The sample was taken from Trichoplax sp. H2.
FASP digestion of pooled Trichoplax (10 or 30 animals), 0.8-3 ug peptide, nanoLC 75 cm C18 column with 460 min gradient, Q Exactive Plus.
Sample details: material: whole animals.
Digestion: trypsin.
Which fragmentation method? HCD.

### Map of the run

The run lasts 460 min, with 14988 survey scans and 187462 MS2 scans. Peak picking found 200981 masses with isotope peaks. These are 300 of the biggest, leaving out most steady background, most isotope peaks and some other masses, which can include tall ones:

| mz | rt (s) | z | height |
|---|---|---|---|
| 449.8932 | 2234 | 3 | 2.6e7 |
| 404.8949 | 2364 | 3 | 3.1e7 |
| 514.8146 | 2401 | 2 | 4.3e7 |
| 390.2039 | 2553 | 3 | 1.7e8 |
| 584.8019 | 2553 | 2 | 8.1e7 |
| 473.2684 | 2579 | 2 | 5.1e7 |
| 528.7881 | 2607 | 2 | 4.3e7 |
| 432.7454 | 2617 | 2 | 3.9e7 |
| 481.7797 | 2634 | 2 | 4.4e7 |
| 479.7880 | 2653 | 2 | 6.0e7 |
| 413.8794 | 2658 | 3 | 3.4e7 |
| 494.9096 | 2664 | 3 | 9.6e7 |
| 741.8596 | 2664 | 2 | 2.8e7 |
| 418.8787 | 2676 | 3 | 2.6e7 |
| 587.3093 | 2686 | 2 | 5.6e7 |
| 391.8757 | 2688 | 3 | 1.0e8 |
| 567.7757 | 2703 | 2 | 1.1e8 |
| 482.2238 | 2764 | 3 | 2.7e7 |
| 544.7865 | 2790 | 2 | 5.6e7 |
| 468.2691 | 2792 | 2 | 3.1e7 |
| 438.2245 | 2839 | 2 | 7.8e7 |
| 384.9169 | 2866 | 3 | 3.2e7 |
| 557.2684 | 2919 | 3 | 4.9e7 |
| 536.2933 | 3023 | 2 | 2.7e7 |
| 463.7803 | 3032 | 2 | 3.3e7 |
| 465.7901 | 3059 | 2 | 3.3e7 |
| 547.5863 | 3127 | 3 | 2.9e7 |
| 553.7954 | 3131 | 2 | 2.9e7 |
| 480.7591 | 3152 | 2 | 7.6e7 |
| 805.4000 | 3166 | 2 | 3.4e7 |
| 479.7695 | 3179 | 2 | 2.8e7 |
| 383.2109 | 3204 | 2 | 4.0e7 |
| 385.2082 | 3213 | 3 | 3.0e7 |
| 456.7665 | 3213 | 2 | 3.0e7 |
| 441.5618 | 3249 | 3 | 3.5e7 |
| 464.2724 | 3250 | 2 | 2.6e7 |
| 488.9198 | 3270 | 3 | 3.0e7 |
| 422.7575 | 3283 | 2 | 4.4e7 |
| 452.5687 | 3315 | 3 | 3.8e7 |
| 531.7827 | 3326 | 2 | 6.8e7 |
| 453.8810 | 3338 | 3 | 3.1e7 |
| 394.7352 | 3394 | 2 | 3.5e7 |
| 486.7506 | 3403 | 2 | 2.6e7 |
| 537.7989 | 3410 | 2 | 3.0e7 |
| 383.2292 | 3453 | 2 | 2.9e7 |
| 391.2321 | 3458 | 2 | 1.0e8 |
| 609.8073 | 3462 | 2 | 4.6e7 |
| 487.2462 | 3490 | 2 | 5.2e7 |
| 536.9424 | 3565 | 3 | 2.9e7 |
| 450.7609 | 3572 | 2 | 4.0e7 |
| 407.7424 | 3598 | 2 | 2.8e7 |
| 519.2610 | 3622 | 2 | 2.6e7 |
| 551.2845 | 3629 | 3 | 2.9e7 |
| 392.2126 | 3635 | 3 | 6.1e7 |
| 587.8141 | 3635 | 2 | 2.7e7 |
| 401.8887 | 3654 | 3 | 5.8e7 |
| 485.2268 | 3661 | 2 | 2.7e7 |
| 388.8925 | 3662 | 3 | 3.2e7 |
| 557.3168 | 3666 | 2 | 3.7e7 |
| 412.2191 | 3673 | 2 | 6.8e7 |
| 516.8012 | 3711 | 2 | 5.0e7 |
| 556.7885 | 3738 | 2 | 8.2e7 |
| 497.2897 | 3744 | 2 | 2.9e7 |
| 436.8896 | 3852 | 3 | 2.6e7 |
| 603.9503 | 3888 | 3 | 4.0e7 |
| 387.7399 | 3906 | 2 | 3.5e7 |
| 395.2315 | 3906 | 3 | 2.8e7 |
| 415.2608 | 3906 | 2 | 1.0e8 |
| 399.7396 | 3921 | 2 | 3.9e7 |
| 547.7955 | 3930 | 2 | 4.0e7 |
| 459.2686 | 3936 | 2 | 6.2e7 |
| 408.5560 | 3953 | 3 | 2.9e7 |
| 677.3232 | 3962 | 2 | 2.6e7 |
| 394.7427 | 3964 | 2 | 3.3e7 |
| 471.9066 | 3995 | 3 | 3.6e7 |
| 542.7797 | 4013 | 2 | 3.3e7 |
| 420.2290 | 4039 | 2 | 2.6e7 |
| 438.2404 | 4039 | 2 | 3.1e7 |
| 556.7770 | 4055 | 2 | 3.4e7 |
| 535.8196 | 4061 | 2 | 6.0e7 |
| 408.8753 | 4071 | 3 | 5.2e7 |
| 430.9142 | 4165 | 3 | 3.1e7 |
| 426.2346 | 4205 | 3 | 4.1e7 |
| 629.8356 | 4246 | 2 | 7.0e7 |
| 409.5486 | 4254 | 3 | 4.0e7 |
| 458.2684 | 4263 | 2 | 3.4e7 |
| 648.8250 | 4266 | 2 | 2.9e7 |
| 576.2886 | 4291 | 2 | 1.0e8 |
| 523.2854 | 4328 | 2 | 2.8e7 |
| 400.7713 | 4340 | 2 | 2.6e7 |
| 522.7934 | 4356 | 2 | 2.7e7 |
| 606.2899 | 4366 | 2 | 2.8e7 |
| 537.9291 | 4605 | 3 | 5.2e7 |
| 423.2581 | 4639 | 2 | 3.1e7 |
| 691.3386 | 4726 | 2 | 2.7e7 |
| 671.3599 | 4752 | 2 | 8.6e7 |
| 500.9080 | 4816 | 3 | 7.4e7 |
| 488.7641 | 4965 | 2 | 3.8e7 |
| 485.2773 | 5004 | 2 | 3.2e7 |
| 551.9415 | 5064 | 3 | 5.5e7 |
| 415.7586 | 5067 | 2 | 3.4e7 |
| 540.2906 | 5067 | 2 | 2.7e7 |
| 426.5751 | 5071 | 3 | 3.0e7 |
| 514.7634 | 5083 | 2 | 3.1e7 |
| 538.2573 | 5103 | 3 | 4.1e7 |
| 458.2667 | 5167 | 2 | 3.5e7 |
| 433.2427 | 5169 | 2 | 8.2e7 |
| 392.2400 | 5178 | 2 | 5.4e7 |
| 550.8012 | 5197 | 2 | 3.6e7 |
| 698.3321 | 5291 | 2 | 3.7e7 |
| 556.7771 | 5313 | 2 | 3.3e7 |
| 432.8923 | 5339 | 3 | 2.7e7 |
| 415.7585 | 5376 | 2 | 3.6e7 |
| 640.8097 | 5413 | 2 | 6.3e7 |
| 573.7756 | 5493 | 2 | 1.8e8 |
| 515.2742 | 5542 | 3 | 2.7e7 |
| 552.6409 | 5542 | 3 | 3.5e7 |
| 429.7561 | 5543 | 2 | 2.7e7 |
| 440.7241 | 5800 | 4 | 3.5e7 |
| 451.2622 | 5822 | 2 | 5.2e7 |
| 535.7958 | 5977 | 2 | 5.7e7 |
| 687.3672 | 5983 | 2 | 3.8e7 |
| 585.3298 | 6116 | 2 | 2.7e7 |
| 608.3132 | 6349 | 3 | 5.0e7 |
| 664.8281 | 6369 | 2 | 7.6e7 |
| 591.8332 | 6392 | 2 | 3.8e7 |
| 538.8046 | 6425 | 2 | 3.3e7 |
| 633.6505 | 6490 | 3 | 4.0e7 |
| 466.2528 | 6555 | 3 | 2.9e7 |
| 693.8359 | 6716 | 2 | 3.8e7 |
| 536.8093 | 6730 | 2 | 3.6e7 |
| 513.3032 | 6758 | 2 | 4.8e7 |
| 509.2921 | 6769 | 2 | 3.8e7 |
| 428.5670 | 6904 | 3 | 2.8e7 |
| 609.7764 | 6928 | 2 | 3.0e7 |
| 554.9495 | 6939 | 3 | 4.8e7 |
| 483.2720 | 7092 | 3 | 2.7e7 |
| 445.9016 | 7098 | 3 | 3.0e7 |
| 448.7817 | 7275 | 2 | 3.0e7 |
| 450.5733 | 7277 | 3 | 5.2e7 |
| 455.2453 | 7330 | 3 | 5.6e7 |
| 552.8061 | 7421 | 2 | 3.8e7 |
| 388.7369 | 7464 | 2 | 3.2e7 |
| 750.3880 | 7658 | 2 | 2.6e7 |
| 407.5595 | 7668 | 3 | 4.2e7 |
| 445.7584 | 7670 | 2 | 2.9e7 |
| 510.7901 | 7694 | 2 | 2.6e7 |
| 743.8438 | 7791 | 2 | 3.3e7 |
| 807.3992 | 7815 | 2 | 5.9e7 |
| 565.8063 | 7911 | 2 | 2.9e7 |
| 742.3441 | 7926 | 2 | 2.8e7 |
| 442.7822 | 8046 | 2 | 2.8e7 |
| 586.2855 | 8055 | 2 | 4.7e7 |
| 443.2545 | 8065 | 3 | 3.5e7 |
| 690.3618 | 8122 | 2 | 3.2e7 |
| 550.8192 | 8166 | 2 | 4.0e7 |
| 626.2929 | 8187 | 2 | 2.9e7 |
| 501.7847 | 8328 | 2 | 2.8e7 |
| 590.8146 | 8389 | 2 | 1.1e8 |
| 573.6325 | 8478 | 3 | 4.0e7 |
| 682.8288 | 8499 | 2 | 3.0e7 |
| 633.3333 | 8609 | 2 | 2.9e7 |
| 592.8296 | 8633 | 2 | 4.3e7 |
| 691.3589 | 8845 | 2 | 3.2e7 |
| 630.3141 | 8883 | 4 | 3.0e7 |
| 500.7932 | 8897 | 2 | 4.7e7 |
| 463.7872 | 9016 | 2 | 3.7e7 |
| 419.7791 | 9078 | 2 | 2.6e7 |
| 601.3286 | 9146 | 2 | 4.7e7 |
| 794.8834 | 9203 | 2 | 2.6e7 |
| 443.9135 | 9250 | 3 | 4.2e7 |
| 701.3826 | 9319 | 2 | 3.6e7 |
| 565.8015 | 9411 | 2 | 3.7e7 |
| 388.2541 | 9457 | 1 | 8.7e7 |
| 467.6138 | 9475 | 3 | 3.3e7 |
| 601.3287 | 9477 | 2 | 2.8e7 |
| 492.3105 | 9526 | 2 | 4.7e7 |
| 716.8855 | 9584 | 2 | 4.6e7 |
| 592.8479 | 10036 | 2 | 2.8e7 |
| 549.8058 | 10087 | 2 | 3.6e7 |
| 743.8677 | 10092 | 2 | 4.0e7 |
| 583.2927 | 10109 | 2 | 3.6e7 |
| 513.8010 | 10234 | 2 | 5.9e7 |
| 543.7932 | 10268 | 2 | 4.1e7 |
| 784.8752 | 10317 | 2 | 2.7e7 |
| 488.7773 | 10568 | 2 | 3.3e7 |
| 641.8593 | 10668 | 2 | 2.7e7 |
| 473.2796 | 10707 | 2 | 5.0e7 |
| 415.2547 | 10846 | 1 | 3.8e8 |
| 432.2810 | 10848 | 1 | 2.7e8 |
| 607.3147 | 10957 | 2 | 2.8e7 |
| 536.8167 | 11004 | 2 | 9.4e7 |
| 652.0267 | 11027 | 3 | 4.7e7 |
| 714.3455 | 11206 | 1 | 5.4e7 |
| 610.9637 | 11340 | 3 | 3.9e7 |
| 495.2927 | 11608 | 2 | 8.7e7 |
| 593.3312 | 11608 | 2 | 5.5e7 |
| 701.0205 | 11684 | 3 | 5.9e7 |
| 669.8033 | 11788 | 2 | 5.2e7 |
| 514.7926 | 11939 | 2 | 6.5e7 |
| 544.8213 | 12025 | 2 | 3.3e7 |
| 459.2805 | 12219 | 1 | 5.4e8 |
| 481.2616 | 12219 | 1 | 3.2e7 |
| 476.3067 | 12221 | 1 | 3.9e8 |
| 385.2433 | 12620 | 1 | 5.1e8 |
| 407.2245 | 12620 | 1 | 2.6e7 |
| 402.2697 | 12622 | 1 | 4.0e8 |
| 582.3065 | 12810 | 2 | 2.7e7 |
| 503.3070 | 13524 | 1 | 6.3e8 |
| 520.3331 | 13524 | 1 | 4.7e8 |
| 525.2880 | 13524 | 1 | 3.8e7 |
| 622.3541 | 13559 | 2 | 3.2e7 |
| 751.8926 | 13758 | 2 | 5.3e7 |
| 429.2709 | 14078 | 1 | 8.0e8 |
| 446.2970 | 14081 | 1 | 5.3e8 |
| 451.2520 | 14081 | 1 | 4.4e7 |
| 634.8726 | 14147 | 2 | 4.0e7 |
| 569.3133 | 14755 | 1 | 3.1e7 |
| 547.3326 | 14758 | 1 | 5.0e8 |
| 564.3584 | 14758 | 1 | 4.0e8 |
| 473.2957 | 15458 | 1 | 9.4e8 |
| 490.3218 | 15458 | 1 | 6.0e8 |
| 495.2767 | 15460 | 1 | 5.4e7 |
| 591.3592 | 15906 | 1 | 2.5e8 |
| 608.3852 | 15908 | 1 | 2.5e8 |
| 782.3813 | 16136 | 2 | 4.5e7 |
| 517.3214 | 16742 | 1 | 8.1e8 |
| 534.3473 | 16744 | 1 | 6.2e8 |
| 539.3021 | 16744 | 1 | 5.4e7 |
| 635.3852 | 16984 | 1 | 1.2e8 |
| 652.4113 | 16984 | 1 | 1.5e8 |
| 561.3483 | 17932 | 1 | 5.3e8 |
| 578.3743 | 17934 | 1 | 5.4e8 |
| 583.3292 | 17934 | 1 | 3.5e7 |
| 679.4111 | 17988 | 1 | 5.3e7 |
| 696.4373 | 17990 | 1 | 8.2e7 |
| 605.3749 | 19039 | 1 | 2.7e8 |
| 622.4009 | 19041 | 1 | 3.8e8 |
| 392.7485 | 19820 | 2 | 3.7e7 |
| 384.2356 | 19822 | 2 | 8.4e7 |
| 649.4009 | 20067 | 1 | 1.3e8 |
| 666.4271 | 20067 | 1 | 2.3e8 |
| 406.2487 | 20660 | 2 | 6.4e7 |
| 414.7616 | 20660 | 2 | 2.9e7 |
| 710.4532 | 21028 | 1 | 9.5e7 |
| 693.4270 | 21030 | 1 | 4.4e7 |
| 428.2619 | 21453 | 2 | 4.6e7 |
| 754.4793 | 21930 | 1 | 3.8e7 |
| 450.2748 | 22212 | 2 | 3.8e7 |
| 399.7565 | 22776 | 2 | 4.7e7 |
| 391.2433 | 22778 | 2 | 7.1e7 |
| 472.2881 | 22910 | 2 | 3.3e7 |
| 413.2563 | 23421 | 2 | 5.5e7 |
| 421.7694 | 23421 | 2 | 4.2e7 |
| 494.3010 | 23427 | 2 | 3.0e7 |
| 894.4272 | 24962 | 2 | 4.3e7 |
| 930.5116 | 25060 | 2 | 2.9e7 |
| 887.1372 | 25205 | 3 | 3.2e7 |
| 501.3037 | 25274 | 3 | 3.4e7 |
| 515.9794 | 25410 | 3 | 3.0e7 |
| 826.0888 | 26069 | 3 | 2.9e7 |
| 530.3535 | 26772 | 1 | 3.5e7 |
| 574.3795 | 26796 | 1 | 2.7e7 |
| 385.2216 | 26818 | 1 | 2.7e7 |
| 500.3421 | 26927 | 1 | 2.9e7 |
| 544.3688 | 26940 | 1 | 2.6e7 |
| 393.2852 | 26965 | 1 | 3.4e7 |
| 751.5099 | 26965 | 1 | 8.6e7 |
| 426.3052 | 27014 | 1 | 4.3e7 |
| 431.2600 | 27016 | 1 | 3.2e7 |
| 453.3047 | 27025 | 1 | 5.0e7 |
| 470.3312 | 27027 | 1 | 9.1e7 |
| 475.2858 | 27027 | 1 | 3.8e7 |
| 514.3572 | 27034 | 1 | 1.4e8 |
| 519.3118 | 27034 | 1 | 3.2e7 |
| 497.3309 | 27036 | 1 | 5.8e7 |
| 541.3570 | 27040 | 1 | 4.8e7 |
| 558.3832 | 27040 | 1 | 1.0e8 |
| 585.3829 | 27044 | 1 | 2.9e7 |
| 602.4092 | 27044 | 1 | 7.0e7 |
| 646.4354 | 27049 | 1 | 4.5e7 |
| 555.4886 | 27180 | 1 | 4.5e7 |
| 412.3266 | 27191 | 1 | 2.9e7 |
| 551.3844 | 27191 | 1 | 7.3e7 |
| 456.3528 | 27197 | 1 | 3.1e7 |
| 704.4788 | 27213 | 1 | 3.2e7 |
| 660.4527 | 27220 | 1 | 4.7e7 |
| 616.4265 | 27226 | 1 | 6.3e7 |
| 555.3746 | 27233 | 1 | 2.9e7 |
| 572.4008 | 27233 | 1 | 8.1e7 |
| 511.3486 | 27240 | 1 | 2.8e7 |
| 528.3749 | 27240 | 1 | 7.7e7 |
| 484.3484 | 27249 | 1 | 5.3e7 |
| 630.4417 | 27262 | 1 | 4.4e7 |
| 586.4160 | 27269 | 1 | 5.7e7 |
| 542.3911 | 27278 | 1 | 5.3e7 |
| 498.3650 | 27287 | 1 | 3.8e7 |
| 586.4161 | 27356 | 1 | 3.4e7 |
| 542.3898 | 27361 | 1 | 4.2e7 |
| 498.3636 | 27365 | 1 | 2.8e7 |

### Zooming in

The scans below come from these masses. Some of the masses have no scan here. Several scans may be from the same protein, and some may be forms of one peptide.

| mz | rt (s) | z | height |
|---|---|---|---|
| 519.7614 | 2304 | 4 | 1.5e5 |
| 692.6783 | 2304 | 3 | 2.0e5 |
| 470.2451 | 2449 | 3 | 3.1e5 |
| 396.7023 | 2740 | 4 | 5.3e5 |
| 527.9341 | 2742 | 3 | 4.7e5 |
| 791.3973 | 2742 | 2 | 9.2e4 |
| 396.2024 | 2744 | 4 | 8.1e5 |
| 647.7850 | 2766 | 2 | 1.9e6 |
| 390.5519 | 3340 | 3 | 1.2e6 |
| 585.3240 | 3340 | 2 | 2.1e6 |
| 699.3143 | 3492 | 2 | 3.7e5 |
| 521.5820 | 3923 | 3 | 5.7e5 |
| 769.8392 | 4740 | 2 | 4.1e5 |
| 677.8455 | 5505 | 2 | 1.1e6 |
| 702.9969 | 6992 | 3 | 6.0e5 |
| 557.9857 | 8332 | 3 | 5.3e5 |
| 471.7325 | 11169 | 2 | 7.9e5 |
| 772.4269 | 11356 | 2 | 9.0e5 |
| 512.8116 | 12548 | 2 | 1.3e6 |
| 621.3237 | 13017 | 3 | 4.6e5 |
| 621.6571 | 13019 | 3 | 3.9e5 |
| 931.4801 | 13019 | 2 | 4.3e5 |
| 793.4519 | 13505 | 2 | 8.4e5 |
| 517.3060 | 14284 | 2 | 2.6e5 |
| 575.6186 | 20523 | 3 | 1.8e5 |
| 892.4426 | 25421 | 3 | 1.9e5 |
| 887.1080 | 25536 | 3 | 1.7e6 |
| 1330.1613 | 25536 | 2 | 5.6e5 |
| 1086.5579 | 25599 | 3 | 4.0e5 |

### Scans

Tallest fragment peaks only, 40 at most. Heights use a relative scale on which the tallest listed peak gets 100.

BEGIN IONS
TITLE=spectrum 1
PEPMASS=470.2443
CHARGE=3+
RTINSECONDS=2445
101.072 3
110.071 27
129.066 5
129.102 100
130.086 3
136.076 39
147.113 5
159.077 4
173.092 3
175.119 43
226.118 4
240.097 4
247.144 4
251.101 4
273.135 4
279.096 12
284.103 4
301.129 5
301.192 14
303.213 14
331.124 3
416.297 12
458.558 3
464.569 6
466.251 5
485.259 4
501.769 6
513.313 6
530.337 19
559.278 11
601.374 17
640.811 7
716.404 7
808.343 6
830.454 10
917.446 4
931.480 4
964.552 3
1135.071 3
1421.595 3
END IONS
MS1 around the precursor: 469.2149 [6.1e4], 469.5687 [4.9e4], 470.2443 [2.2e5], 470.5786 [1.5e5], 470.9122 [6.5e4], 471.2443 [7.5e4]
Ions assigned: 175.12 [y1]; 303.21 [y2]; 416.30 [y3]; 530.34 [y4]; 601.37 [y5]; 301.19 [y5²⁺]; 716.40 [y6]; 830.45 [y7]; 931.48 [y8]; 466.25 [y8²⁺]; 501.77 [y9²⁺]; 559.28 [y10²⁺]; 640.81 [y11²⁺]; 808.34 [b7]; 513.31 [y4-NH3]; 464.57 [prec-NH3³⁺]; 173.09 [int(AT)]; 251.10 [int(YD-CO)]; 279.10 [int(YD)]; 331.12 [int(TND)]; 136.08 [imm(Y)]
Match: KYDATNDANLKR (confidence 99%)

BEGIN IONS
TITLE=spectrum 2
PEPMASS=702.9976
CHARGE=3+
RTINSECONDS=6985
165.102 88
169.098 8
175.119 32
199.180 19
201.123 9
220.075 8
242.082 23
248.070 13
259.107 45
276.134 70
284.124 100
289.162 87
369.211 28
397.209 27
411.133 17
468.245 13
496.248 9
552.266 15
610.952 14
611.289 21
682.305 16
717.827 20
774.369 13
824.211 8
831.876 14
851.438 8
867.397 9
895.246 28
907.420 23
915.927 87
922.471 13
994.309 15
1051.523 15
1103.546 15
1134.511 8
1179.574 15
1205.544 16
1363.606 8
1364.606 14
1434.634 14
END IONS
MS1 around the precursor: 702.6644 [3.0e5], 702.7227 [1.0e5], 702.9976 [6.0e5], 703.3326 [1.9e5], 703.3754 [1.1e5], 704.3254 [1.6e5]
Ions assigned: 175.12 [y1]; 289.16 [y2]; 1134.51 [y9]; 1205.54 [y10]; 1363.61 [y12]; 682.31 [y12²⁺]; 1434.63 [y13]; 717.83 [y13²⁺]; 774.37 [y14²⁺]; 831.88 [y15²⁺]; 867.40 [y16²⁺]; 915.93 [y17²⁺]; 610.95 [y17³⁺]; 276.13 [b2]; 907.42 [y17-NH3²⁺]; 259.11 [b2-NH3]; 169.10 [int(PA)]; 284.12 [int(PAD)]; 397.21 [int(PADI)]; 468.25 [int(PADIA)]; 611.29 [y17³⁺ isotope]; 1364.61 [y12 isotope]
Match: FQPADIAGTANTEKEEDNR isolated at M+1 (confidence 99%)

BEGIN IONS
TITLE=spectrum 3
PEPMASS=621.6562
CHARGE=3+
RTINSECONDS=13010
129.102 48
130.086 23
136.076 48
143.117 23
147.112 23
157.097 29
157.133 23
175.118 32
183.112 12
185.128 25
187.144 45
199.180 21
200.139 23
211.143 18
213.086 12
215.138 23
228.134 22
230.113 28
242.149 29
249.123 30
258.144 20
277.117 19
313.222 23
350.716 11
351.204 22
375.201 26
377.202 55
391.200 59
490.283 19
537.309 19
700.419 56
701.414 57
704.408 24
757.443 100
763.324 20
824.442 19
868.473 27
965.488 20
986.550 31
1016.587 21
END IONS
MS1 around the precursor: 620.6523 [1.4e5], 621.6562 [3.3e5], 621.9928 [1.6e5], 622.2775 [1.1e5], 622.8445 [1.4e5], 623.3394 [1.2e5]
Ions assigned: 147.11 [y1]; 377.20 [y3]; 490.28 [y4]; 700.42 [y6]; 350.72 [y6²⁺]; 757.44 [y7]; 986.55 [y9]; 157.10 [b2]; 763.32 [b8]; 130.09 [y1-NH3]; 258.14 [y2-H2O]; 868.47 [y8-NH3]; 129.10 [a2]
Match: VGSGFEEGITQGPLITEK isolated at M+1 (confidence 90%)

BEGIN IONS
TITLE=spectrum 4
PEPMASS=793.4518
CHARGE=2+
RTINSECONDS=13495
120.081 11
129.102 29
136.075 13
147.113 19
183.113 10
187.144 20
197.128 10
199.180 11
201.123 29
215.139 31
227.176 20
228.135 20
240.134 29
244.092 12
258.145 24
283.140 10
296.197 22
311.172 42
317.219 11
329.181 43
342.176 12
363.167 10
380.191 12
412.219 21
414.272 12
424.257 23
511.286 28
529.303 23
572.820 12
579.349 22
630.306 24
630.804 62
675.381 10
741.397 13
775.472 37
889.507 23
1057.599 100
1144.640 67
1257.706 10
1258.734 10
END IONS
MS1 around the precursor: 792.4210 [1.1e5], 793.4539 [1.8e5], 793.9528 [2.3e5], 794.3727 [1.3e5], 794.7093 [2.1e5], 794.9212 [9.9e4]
Ions assigned: 147.11 [y1]; 317.22 [y3]; 579.35 [y5]; 775.47 [y7]; 889.51 [y8]; 1057.60 [y10]; 1144.64 [y11]; 572.82 [y11²⁺]; 1257.71 [y12]; 228.14 [b3]; 329.18 [b4]; 529.30 [b6]; 129.10 [y1-H2O]; 311.17 [b4-H2O]; 424.26 [b5-H2O]; 511.29 [b6-H2O]; 183.11 [int(VT-H2O)]; 187.14 [int(TL-CO)]; 197.13 [int(PV)]; 201.12 [int(VT)]; 215.14 [int(TL)]; 240.13 [int(GVT-H2O)]; 258.15 [int(GVT)]; 283.14 [int(PAN)]; 380.19 [int(PANP)]; 136.08 [imm(Y)]
Match: AGVTLSPANPVYVGIK (confidence 99%)

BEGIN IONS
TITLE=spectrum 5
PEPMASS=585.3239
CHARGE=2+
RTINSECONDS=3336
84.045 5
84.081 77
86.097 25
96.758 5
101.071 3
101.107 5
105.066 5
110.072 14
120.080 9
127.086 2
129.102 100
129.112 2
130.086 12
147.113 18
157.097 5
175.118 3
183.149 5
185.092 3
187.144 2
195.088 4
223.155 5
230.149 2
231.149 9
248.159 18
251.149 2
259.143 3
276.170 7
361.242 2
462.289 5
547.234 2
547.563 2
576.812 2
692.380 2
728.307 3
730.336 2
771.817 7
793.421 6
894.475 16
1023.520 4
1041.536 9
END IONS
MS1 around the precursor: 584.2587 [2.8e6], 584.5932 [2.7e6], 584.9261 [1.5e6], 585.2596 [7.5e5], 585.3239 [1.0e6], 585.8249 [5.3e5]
Ions assigned: 147.11 [y1]; 248.16 [y2]; 361.24 [y3]; 462.29 [y4]; 692.38 [y6]; 793.42 [y7]; 894.48 [y8]; 1041.54 [y9]; 276.17 [b2]; 1023.52 [b9]; 129.10 [y1-H2O]; 130.09 [y1-NH3]; 230.15 [y2-H2O]; 259.14 [b2-NH3]; 101.11 [a1]; 576.81 [prec-NH3²⁺]; 84.05 [imm(E-H2O)]; 84.08 [imm(K-NH3)]; 86.10 [imm(L/I)]; 120.08 [imm(F)]
Match: KFTTTETITK (confidence 99%)

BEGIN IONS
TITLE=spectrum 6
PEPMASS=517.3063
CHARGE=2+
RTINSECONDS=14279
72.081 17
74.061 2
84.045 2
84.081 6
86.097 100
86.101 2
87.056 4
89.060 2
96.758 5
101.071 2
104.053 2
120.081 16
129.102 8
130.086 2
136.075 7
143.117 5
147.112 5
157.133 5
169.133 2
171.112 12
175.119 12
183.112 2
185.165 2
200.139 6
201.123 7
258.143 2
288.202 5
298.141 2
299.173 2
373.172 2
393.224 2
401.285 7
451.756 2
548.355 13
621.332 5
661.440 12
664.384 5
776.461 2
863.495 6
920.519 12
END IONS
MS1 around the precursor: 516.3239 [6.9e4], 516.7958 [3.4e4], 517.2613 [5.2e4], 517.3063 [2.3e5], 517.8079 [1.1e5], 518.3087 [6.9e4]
Ions assigned: 175.12 [y1]; 288.20 [y2]; 401.29 [y3]; 548.36 [y4]; 661.44 [y5]; 776.46 [y6]; 863.50 [y7]; 920.52 [y8]; 171.11 [b2]; 258.14 [b3]; 373.17 [b4]; 451.76 [y8-H2O²⁺]; 143.12 [a2]; 86.10 [imm(L/I)]; 120.08 [imm(F)]
Match: LGSDLFIIR (confidence 99%)

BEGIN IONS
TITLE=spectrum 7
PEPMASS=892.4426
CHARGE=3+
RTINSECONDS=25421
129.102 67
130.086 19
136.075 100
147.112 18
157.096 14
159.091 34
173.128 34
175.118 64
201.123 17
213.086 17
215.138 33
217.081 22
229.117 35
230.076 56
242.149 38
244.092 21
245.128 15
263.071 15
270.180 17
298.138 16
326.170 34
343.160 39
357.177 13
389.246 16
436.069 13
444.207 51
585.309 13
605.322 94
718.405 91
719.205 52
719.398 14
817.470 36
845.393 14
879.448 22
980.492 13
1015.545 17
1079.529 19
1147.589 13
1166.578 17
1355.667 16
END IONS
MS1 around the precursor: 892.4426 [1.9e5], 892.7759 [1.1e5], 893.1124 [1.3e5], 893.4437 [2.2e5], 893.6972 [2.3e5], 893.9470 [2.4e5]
Ions assigned: 175.12 [y1]; 389.25 [y3]; 605.32 [y5]; 718.41 [y6]; 817.47 [y7]; 1079.53 [y9]; 1355.67 [y11]; 157.10 [b2]; 270.18 [b3]; 845.39 [b8-H2O]; 129.10 [a2]; 173.13 [int(LS-CO)]; 201.12 [int(LS)]; 215.14 [int(TL)]; 217.08 [int(ES)]; 229.12 [int(ID)]; 242.15 [int(LQ)]; 136.08 [imm(Y)]
Match: GVIDYESVSELQYLDM(+15.99)VLSETLR (confidence 90%)

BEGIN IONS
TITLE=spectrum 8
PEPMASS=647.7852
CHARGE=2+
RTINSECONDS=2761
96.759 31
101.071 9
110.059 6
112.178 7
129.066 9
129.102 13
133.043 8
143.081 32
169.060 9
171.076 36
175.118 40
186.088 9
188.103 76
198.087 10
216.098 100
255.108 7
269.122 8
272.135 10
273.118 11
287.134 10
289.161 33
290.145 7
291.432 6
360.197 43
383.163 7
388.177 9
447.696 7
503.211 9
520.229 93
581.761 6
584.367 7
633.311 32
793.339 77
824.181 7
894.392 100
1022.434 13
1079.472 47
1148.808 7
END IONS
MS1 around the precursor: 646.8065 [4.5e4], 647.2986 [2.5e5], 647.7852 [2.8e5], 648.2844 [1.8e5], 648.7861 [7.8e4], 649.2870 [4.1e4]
Ions assigned: 175.12 [y1]; 289.16 [y2]; 360.20 [y3]; 520.23 [y4]; 633.31 [y5]; 793.34 [y6]; 894.39 [y7]; 447.70 [y7²⁺]; 1022.43 [y8]; 1079.47 [y9]; 216.10 [b2]; 273.12 [b3]; 272.14 [y2-NH3]; 503.21 [y4-NH3]; 581.76 [y10-H2O²⁺]; 198.09 [b2-H2O]; 255.11 [b3-H2O]; 383.16 [b4-H2O]; 188.10 [a2]; 186.09 [int(GQ)]; 269.12 [int(TGQ-H2O)]; 287.13 [int(TGQ)]; 101.07 [imm(Q)]; 133.04 [imm(C(cam))]
Match: NTGQTC(+57.02)IC(+57.02)ANR (confidence 99%)

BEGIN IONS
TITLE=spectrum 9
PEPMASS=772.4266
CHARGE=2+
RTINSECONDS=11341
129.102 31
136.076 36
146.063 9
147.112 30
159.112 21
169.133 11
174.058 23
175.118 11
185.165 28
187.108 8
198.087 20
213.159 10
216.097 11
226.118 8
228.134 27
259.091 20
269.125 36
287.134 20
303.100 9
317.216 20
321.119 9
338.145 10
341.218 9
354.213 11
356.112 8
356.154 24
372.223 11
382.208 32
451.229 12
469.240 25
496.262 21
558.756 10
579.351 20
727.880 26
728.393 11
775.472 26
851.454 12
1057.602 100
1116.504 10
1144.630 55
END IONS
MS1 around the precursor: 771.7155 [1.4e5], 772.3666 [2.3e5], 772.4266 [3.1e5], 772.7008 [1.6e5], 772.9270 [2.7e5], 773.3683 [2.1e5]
Ions assigned: 147.11 [y1]; 317.22 [y3]; 579.35 [y5]; 775.47 [y7]; 1057.60 [y10]; 1144.63 [y11]; 287.13 [b4]; 129.10 [y1-H2O]; 728.39 [y15-NH3²⁺]; 269.13 [b4-H2O]; 382.21 [b5-H2O]; 469.24 [b6-H2O]; 198.09 [int(GGT-H2O)]; 216.10 [int(GGT)]; 136.08 [imm(Y)]
Match: AGGTLSPANPVYVGIK (confidence 90%)

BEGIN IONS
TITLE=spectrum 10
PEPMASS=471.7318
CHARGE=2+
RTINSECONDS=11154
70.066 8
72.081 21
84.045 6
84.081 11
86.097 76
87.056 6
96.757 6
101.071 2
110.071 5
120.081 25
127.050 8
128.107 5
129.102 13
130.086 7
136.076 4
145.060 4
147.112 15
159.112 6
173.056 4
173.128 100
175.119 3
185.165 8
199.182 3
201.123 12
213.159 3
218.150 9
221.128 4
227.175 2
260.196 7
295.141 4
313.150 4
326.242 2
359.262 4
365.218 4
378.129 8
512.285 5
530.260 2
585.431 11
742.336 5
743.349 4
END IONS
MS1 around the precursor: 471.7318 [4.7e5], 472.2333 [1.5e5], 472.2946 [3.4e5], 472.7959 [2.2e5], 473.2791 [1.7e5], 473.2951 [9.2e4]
Ions assigned: 147.11 [y1]; 218.15 [y2]; 365.22 [y3]; 512.29 [y4]; 742.34 [y6]; 201.12 [b2]; 129.10 [y1-H2O]; 130.09 [y1-NH3]; 173.13 [a2]; 295.14 [int(FF)]; 378.13 [int(DDF)]; 84.08 [imm(K-NH3)]; 86.10 [imm(L/I)]; 120.08 [imm(F)]
Match: SIDDFFAK (confidence 99%)

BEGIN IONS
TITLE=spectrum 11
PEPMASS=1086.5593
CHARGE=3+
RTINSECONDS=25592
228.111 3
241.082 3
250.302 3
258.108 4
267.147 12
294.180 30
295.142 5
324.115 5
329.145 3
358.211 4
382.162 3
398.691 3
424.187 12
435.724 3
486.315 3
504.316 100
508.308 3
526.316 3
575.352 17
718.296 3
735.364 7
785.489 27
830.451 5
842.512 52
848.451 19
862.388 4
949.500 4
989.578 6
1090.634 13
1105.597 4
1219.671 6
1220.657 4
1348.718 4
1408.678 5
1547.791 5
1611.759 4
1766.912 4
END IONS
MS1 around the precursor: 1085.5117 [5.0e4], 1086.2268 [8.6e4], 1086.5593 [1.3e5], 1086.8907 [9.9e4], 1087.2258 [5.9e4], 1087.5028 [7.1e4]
Ions assigned: 294.18 [y2]; 504.32 [y4]; 575.35 [y5]; 785.49 [y7]; 842.51 [y8]; 989.58 [y9]; 1090.63 [y10]; 1219.67 [y11]; 1348.72 [y12]; 1547.79 [y14]; 295.14 [b2]; 424.19 [b3]; 735.36 [b6]; 848.45 [b7]; 949.50 [b8]; 1105.60 [b10]; 1408.68 [b13]; 830.45 [b7-H2O]; 267.15 [a2]; 258.11 [int(QE)]; 329.15 [int(AQE)]; 358.21 [int(PLF)]
Match: FFEPTLITGVTSDMAVAQEETFGPLAPLFK isolated at M+1 (confidence 99%)

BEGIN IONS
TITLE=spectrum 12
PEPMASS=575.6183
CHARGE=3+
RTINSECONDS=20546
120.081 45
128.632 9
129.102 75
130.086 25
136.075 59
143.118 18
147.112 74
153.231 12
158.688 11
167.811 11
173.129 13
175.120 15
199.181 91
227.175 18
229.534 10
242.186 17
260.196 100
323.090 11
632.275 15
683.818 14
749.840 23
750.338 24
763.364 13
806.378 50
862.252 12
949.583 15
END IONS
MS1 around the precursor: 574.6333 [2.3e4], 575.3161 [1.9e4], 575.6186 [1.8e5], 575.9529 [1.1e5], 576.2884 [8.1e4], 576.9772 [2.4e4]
Ions assigned: none made
Match: no confident match

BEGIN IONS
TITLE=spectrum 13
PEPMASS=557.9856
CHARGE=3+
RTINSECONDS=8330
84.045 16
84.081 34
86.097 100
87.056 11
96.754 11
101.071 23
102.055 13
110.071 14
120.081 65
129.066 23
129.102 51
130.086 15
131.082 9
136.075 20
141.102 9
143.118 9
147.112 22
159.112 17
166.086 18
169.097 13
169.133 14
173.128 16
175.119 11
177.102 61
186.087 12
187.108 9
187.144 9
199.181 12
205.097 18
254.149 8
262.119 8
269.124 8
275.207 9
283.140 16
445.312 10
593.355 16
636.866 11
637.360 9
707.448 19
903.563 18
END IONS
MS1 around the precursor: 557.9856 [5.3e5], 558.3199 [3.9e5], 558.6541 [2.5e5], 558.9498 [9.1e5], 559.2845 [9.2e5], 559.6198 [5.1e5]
Relative to scan 9, this peptide measures about 128.10 Da heavier. The peaks in common include scan 9's y1. Moved by the same mass: that scan's y3 to 445.31 (y4 here), y5 to 707.45 (y6 here), y7 to 903.56 (y8 here).
Ions assigned: 147.11 [y1]; 275.21 [y2]; 445.31 [y4]; 707.45 [y6]; 903.56 [y8]; 593.36 [y11²⁺]; 636.87 [y12²⁺]; 129.07 [b2]; 186.09 [b3]; 129.10 [y1-H2O]; 130.09 [y1-NH3]; 269.12 [b4-H2O]; 101.07 [a2]; 283.14 [int(PAN)]; 84.08 [imm(K-NH3)]; 86.10 [imm(L/I)]; 87.06 [imm(N)]; 136.08 [imm(Y)]
Match: AGGTLSPANPVYVGIKK (confidence 99%)

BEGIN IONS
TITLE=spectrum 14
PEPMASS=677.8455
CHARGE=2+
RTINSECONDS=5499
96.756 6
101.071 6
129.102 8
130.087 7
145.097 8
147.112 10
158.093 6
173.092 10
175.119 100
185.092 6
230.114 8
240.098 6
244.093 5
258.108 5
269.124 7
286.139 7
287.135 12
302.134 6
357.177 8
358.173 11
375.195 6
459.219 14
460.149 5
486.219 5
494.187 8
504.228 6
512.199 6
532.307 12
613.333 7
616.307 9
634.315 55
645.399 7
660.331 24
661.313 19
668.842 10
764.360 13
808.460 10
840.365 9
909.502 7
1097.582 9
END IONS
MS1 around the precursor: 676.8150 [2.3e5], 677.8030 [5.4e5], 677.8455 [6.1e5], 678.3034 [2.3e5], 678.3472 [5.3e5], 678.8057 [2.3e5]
Ions assigned: 147.11 [y1]; 532.31 [y5]; 645.40 [y6]; 808.46 [y7]; 909.50 [y8]; 1097.58 [y10]; 258.11 [b2]; 129.10 [y1-H2O]; 130.09 [y1-NH3]; 240.10 [b2-H2O]; 101.07 [a1]; 230.11 [a2]; 668.84 [prec-H2O²⁺]; 269.12 [int(ANT-H2O)]; 287.14 [int(ANT)]
Match: QESTTYIANTVK (confidence 99%)

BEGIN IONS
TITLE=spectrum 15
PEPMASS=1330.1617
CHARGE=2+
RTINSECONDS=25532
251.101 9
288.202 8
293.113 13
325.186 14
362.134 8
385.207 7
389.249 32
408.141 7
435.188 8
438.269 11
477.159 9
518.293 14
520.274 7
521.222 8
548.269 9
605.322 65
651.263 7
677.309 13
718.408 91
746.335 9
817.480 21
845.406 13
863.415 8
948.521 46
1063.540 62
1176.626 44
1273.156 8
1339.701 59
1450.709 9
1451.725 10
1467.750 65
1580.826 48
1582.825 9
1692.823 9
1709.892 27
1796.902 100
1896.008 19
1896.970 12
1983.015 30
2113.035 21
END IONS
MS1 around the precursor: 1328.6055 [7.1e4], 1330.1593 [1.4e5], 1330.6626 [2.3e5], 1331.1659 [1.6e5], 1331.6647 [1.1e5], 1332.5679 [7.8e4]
Against scan 7, this peptide measures about 16.00 Da lighter. The peaks in common include that scan's y3, y5, y6 and y7. Shifted by that mass: that scan's y9 to 1063.54.
Ions assigned: 288.20 [y2]; 389.25 [y3]; 518.29 [y4]; 605.32 [y5]; 718.41 [y6]; 817.48 [y7]; 948.52 [y8]; 1063.54 [y9]; 1176.63 [y10]; 1339.70 [y11]; 1467.75 [y12]; 1580.83 [y13]; 1709.89 [y14]; 1796.90 [y15]; 1896.01 [y16]; 1983.02 [y17]; 385.21 [b4]; 548.27 [b5]; 677.31 [b6]; 863.42 [b8]; 1450.71 [y12-NH3]; 1692.82 [y14-NH3]; 746.34 [b7-H2O]; 845.41 [b8-H2O]; 520.27 [a5]; 293.11 [int(YE)]; 408.14 [int(DYE)]; 521.22 [int(IDYE)]; 1451.73 [y12-NH3 isotope]
Match: GVIDYESVSELQYLDMVLSETLR (confidence 99%)

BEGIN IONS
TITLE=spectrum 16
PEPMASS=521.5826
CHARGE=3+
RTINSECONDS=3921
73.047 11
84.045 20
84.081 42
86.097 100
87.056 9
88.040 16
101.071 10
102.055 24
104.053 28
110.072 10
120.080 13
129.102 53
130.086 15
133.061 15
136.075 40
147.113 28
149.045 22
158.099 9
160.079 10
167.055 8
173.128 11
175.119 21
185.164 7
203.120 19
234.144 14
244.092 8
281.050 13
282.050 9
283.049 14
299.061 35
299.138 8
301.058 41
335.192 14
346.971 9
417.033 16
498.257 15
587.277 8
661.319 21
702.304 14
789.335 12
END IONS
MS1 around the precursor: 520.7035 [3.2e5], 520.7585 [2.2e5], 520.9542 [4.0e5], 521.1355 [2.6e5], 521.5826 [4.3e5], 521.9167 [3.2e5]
Ions assigned: 147.11 [y1]; 234.14 [y2]; 335.19 [y3]; 498.26 [y4]; 661.32 [y5]; 587.28 [b5]; 702.30 [b6]; 789.34 [b7]; 129.10 [y1-H2O]; 130.09 [y1-NH3]; 84.05 [imm(E-H2O)]; 84.08 [imm(K-NH3)]; 86.10 [imm(L/I)]; 88.04 [imm(D)]; 102.06 [imm(E)]; 136.08 [imm(Y)]
Match: RAETEDSLYYTSK (confidence 99%)

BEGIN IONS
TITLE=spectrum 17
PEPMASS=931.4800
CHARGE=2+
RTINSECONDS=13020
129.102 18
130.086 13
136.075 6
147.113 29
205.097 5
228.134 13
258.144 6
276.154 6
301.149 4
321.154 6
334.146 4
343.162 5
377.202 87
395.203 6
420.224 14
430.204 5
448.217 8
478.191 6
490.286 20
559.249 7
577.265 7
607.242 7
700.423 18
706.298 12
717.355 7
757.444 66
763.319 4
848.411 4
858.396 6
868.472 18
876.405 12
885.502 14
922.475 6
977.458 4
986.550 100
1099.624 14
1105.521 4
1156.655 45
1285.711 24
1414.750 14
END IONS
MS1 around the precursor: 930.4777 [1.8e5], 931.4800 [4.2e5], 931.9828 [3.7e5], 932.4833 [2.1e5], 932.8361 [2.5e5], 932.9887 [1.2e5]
Ions assigned: 147.11 [y1]; 276.15 [y2]; 377.20 [y3]; 490.29 [y4]; 700.42 [y6]; 757.44 [y7]; 885.50 [y8]; 986.55 [y9]; 1099.62 [y10]; 1156.66 [y11]; 1285.71 [y12]; 1414.75 [y13]; 301.15 [b4]; 448.22 [b5]; 577.27 [b6]; 706.30 [b7]; 763.32 [b8]; 876.41 [b9]; 977.46 [b10]; 1105.52 [b11]; 130.09 [y1-NH3]; 258.14 [y2-H2O]; 868.47 [y8-NH3]; 430.20 [b5-H2O]; 559.25 [b6-H2O]; 858.40 [b9-H2O]; 129.10 [a2]; 420.22 [a5]; 848.41 [a9]; 922.48 [prec-H2O²⁺]; 205.10 [int(GF)]
Match: VGSGFEEGITQGPLITEK (confidence 99%)

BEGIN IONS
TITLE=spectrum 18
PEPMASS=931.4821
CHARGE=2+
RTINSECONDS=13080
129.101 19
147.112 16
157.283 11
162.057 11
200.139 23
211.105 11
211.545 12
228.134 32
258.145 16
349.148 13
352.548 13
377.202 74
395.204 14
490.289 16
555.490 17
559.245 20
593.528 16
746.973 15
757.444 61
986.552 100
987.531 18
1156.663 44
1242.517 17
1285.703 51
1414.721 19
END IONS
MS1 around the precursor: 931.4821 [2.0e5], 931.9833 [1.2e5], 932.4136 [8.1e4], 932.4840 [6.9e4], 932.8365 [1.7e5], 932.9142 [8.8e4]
The same precursor as scan 17. Recurring here: scan 17's y1, y3, y4, y7, y9, y11, y12 and y13.
Ions assigned: 147.11 [y1]; 377.20 [y3]; 490.29 [y4]; 757.44 [y7]; 986.55 [y9]; 1156.66 [y11]; 1285.70 [y12]; 1414.72 [y13]; 258.15 [y2-H2O]; 559.25 [b6-H2O]; 129.10 [a2]; 349.15 [int(GSGF)]
Match: VGSGFEEGITQGPLITEK (confidence 90%)

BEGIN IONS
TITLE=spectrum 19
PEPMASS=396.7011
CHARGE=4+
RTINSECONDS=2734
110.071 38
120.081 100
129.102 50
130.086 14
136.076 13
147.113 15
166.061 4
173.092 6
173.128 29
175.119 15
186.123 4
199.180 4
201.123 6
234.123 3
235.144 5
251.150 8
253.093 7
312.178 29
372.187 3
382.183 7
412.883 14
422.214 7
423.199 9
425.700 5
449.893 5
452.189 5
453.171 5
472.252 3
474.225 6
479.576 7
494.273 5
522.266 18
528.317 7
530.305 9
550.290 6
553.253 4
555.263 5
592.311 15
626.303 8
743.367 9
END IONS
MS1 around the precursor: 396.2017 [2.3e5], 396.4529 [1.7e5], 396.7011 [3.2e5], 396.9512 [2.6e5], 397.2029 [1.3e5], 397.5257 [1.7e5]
Ions assigned: 175.12 [y1]; 312.18 [y2]; 555.26 [y4]; 626.30 [y5]; 382.18 [y6²⁺]; 425.70 [y7²⁺]; 474.23 [y8²⁺]; 251.15 [b2]; 423.20 [b4]; 522.27 [b5]; 494.27 [a5]; 452.19 [int(HAQD)]; 110.07 [imm(H)]
Match: IHGDVLPSHAQDHR isolated at M+2 (confidence 90%)

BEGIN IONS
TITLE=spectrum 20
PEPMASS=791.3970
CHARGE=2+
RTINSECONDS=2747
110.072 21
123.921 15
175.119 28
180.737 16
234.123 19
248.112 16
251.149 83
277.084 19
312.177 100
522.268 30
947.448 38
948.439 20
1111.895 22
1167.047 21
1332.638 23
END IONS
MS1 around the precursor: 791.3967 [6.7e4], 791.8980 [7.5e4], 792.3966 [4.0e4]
Ions assigned: 175.12 [y1]; 312.18 [y2]; 947.45 [y8]; 251.15 [b2]; 522.27 [b5]; 110.07 [imm(H)]
Match: IHGDVLPSHAQDHR (confidence 90%)

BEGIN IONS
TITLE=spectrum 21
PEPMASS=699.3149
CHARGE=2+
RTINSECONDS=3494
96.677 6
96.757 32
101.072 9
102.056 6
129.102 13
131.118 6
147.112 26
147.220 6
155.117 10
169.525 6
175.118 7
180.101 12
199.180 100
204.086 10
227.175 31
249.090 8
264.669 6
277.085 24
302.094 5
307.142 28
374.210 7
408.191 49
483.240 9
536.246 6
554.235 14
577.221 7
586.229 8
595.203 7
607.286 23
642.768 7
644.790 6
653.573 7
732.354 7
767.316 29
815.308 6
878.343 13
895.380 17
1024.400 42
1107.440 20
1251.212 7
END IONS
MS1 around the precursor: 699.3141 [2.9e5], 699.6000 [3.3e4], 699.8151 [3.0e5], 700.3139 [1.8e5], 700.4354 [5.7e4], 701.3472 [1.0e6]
Ions assigned: 147.11 [y1]; 307.14 [y2]; 408.19 [y3]; 536.25 [y4]; 607.29 [y5]; 767.32 [y6]; 895.38 [y7]; 586.23 [y9²⁺]; 642.77 [y10²⁺]; 227.18 [b2]; 374.21 [b3]; 129.10 [y1-H2O]; 878.34 [y7-NH3]; 577.22 [y9-H2O²⁺]; 199.18 [a2]; 249.09 [int(M(+15.99)E-CO)]; 277.09 [int(M(+15.99)E)]; 101.07 [imm(Q)]; 102.06 [imm(E)]
Match: LLM(+15.99)EQC(+57.02)AQTC(+57.02)K (confidence 99%)

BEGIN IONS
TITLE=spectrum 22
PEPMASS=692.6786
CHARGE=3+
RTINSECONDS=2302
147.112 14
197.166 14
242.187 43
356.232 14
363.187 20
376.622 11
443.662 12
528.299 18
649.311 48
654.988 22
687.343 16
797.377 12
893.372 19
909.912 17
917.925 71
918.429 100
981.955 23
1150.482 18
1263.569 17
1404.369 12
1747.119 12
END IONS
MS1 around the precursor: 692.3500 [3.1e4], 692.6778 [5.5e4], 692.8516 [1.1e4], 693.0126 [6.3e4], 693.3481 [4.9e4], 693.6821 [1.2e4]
Ions assigned: 147.11 [y1]; 363.19 [y3]; 649.31 [y6]; 893.37 [y8]; 1150.48 [y10]; 1263.57 [y11]; 917.93 [y16²⁺]; 981.96 [y17²⁺]; 654.99 [y17³⁺]; 242.19 [b2]; 356.23 [b3]; 528.30 [b9²⁺]; 687.34 [y12-H2O²⁺]; 918.43 [y16²⁺ isotope]
Match: IKNQSNKIEQEDSAQSEK (confidence 99%)

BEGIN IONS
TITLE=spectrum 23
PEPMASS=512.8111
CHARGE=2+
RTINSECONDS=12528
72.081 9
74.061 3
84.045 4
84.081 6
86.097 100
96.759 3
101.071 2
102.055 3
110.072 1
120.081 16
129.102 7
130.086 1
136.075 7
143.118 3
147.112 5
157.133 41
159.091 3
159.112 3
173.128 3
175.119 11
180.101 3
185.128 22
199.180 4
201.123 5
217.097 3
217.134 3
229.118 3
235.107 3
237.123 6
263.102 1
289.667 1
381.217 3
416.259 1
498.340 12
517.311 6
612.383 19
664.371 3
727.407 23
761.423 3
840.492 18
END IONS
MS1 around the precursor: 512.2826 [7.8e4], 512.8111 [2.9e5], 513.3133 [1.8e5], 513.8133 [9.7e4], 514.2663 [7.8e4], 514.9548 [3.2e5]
Ions assigned: 175.12 [y1]; 498.34 [y4]; 612.38 [y5]; 727.41 [y6]; 840.49 [y7]; 185.13 [b2]; 157.13 [a2]; 201.12 [int(ID-CO)]; 229.12 [int(ID)]; 86.10 [imm(L/I)]
Match: ALIDNPLIR (confidence 99%)

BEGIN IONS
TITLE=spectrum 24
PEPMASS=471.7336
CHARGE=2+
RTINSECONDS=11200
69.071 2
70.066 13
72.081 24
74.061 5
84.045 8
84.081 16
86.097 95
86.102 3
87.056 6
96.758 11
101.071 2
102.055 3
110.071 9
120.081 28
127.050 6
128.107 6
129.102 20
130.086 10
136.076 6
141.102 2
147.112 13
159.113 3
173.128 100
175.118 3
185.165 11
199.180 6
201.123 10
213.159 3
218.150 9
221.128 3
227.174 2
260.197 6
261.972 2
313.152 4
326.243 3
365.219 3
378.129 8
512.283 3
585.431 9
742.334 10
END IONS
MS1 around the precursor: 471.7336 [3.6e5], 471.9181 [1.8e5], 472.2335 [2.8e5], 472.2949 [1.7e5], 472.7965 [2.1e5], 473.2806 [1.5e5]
Same precursor as scan 10. Shared peaks include scan 10's b2, y1, y2, y3, y4 and y6.
Ions assigned: 147.11 [y1]; 218.15 [y2]; 365.22 [y3]; 512.28 [y4]; 742.33 [y6]; 201.12 [b2]; 129.10 [y1-H2O]; 130.09 [y1-NH3]; 173.13 [a2]; 378.13 [int(DDF)]; 84.08 [imm(K-NH3)]; 86.10 [imm(L/I)]; 120.08 [imm(F)]
Match: SIDDFFAK (confidence 99%)

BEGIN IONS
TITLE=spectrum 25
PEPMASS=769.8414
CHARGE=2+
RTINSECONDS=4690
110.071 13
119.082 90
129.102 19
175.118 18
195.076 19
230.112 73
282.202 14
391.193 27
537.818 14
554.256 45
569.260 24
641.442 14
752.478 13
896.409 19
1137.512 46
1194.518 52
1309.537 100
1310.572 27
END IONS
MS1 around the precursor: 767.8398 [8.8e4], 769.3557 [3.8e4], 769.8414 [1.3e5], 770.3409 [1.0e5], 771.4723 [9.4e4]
Ions assigned: 175.12 [y1]; 391.19 [y3]; 554.26 [y4]; 896.41 [y7]; 1137.51 [y10]; 569.26 [y10²⁺]; 230.11 [b2]
Match: TQDGPGSDNIYSER (confidence 99%)

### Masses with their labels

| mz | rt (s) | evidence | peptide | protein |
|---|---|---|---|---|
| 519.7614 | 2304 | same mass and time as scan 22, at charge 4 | IKNQSNKIEQEDSAQSEK | GYF domain-containing protein (B3S4G1) |
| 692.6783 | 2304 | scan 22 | IKNQSNKIEQEDSAQSEK | GYF domain-containing protein (B3S4G1) |
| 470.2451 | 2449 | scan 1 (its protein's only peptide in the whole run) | KYDATNDANLKR | ERAP1-like C-terminal domain-containing protein (B3RHX9) (rests on one peptide) |
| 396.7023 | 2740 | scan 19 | IHGDVLPSHAQDHR isolated at M+2 | Succinate-semialdehyde dehydrogenase (B3RUT5) |
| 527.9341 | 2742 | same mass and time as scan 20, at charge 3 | IHGDVLPSHAQDHR | Succinate-semialdehyde dehydrogenase (B3RUT5) |
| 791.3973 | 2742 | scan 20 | IHGDVLPSHAQDHR | Succinate-semialdehyde dehydrogenase (B3RUT5) |
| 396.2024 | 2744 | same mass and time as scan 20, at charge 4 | IHGDVLPSHAQDHR | Succinate-semialdehyde dehydrogenase (B3RUT5) |
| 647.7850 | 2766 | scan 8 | NTGQTC(+57.02)IC(+57.02)ANR | Succinate-semialdehyde dehydrogenase (B3RUT5) |
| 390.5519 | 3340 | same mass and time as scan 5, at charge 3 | KFTTTETITK | Uncharacterized protein (B3SCK0) |
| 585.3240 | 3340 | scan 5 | KFTTTETITK | Uncharacterized protein (B3SCK0) |
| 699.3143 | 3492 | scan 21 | LLM(+15.99)EQC(+57.02)AQTC(+57.02)K | Succinate-semialdehyde dehydrogenase (B3RUT5) |
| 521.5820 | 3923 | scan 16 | RAETEDSLYYTSK | GYF domain-containing protein (B3S4G1) |
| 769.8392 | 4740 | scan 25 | TQDGPGSDNIYSER | Uncharacterized protein (B3SCK0) |
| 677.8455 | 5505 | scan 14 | QESTTYIANTVK | Cytochrome P450 (B3RRF3) |
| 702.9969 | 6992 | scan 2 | FQPADIAGTANTEKEEDNR isolated at M+1 | GYF domain-containing protein (B3S4G1) |
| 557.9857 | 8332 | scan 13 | AGGTLSPANPVYVGIKK | Cytochrome P450 (B3RRF3) |
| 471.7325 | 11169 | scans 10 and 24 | SIDDFFAK | Uncharacterized protein (B3SCK0) |
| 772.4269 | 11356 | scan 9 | AGGTLSPANPVYVGIK | Cytochrome P450 (B3RRF3) |
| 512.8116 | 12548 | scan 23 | ALIDNPLIR | Succinate-semialdehyde dehydrogenase (B3RUT5) |
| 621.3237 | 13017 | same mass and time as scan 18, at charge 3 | VGSGFEEGITQGPLITEK | Succinate-semialdehyde dehydrogenase (B3RUT5) |
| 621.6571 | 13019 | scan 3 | VGSGFEEGITQGPLITEK isolated at M+1 | Succinate-semialdehyde dehydrogenase (B3RUT5) |
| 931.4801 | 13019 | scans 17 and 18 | VGSGFEEGITQGPLITEK | Succinate-semialdehyde dehydrogenase (B3RUT5) |
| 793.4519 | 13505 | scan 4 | AGVTLSPANPVYVGIK | a variant or close relative of Cytochrome P450 (B3RRF3) |
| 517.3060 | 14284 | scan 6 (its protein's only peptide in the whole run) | LGSDLFIIR | Uncharacterized protein (B3S625) (rests on one peptide) |
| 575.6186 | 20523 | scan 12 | unknown | - |
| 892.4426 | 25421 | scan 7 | GVIDYESVSELQYLDM(+15.99)VLSETLR | Cytochrome P450 (B3RRF3) |
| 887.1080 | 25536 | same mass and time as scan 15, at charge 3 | GVIDYESVSELQYLDMVLSETLR | Cytochrome P450 (B3RRF3) |
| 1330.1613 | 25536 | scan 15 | GVIDYESVSELQYLDMVLSETLR | Cytochrome P450 (B3RRF3) |
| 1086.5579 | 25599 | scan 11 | FFEPTLITGVTSDMAVAQEETFGPLAPLFK isolated at M+1 | Succinate-semialdehyde dehydrogenase (B3RUT5) |

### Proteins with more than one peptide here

- Scans 2, 16 and 22: 3 peptides of GYF domain-containing protein (TRIADDRAFT_28719, B3S4G1, Trichoplax adhaerens). These scans cover residues 108-125, 177-195 and 283-295 of its 303 residues.
- Scans 3, 8, 11, 17, 18, 19, 20, 21 and 23: 6 peptides of Succinate-semialdehyde dehydrogenase (TRIADDRAFT_24320, B3RUT5, Trichoplax adhaerens). These scans cover residues 134-147, 230-238, 251-261, 295-305, 330-347 and 379-408 of its 496 residues.
- Scans 4, 7, 9, 13, 14 and 15: 5 peptides of Cytochrome P450 (TRIADDRAFT_54215, B3RRF3, Trichoplax adhaerens) or of its close relatives.
- Scans 5, 10, 24 and 25: 3 peptides of Uncharacterized protein (TRIADDRAFT_62000, B3SCK0, Trichoplax adhaerens). These scans cover residues 5-12, 26-35 and 215-228 of its 327 residues.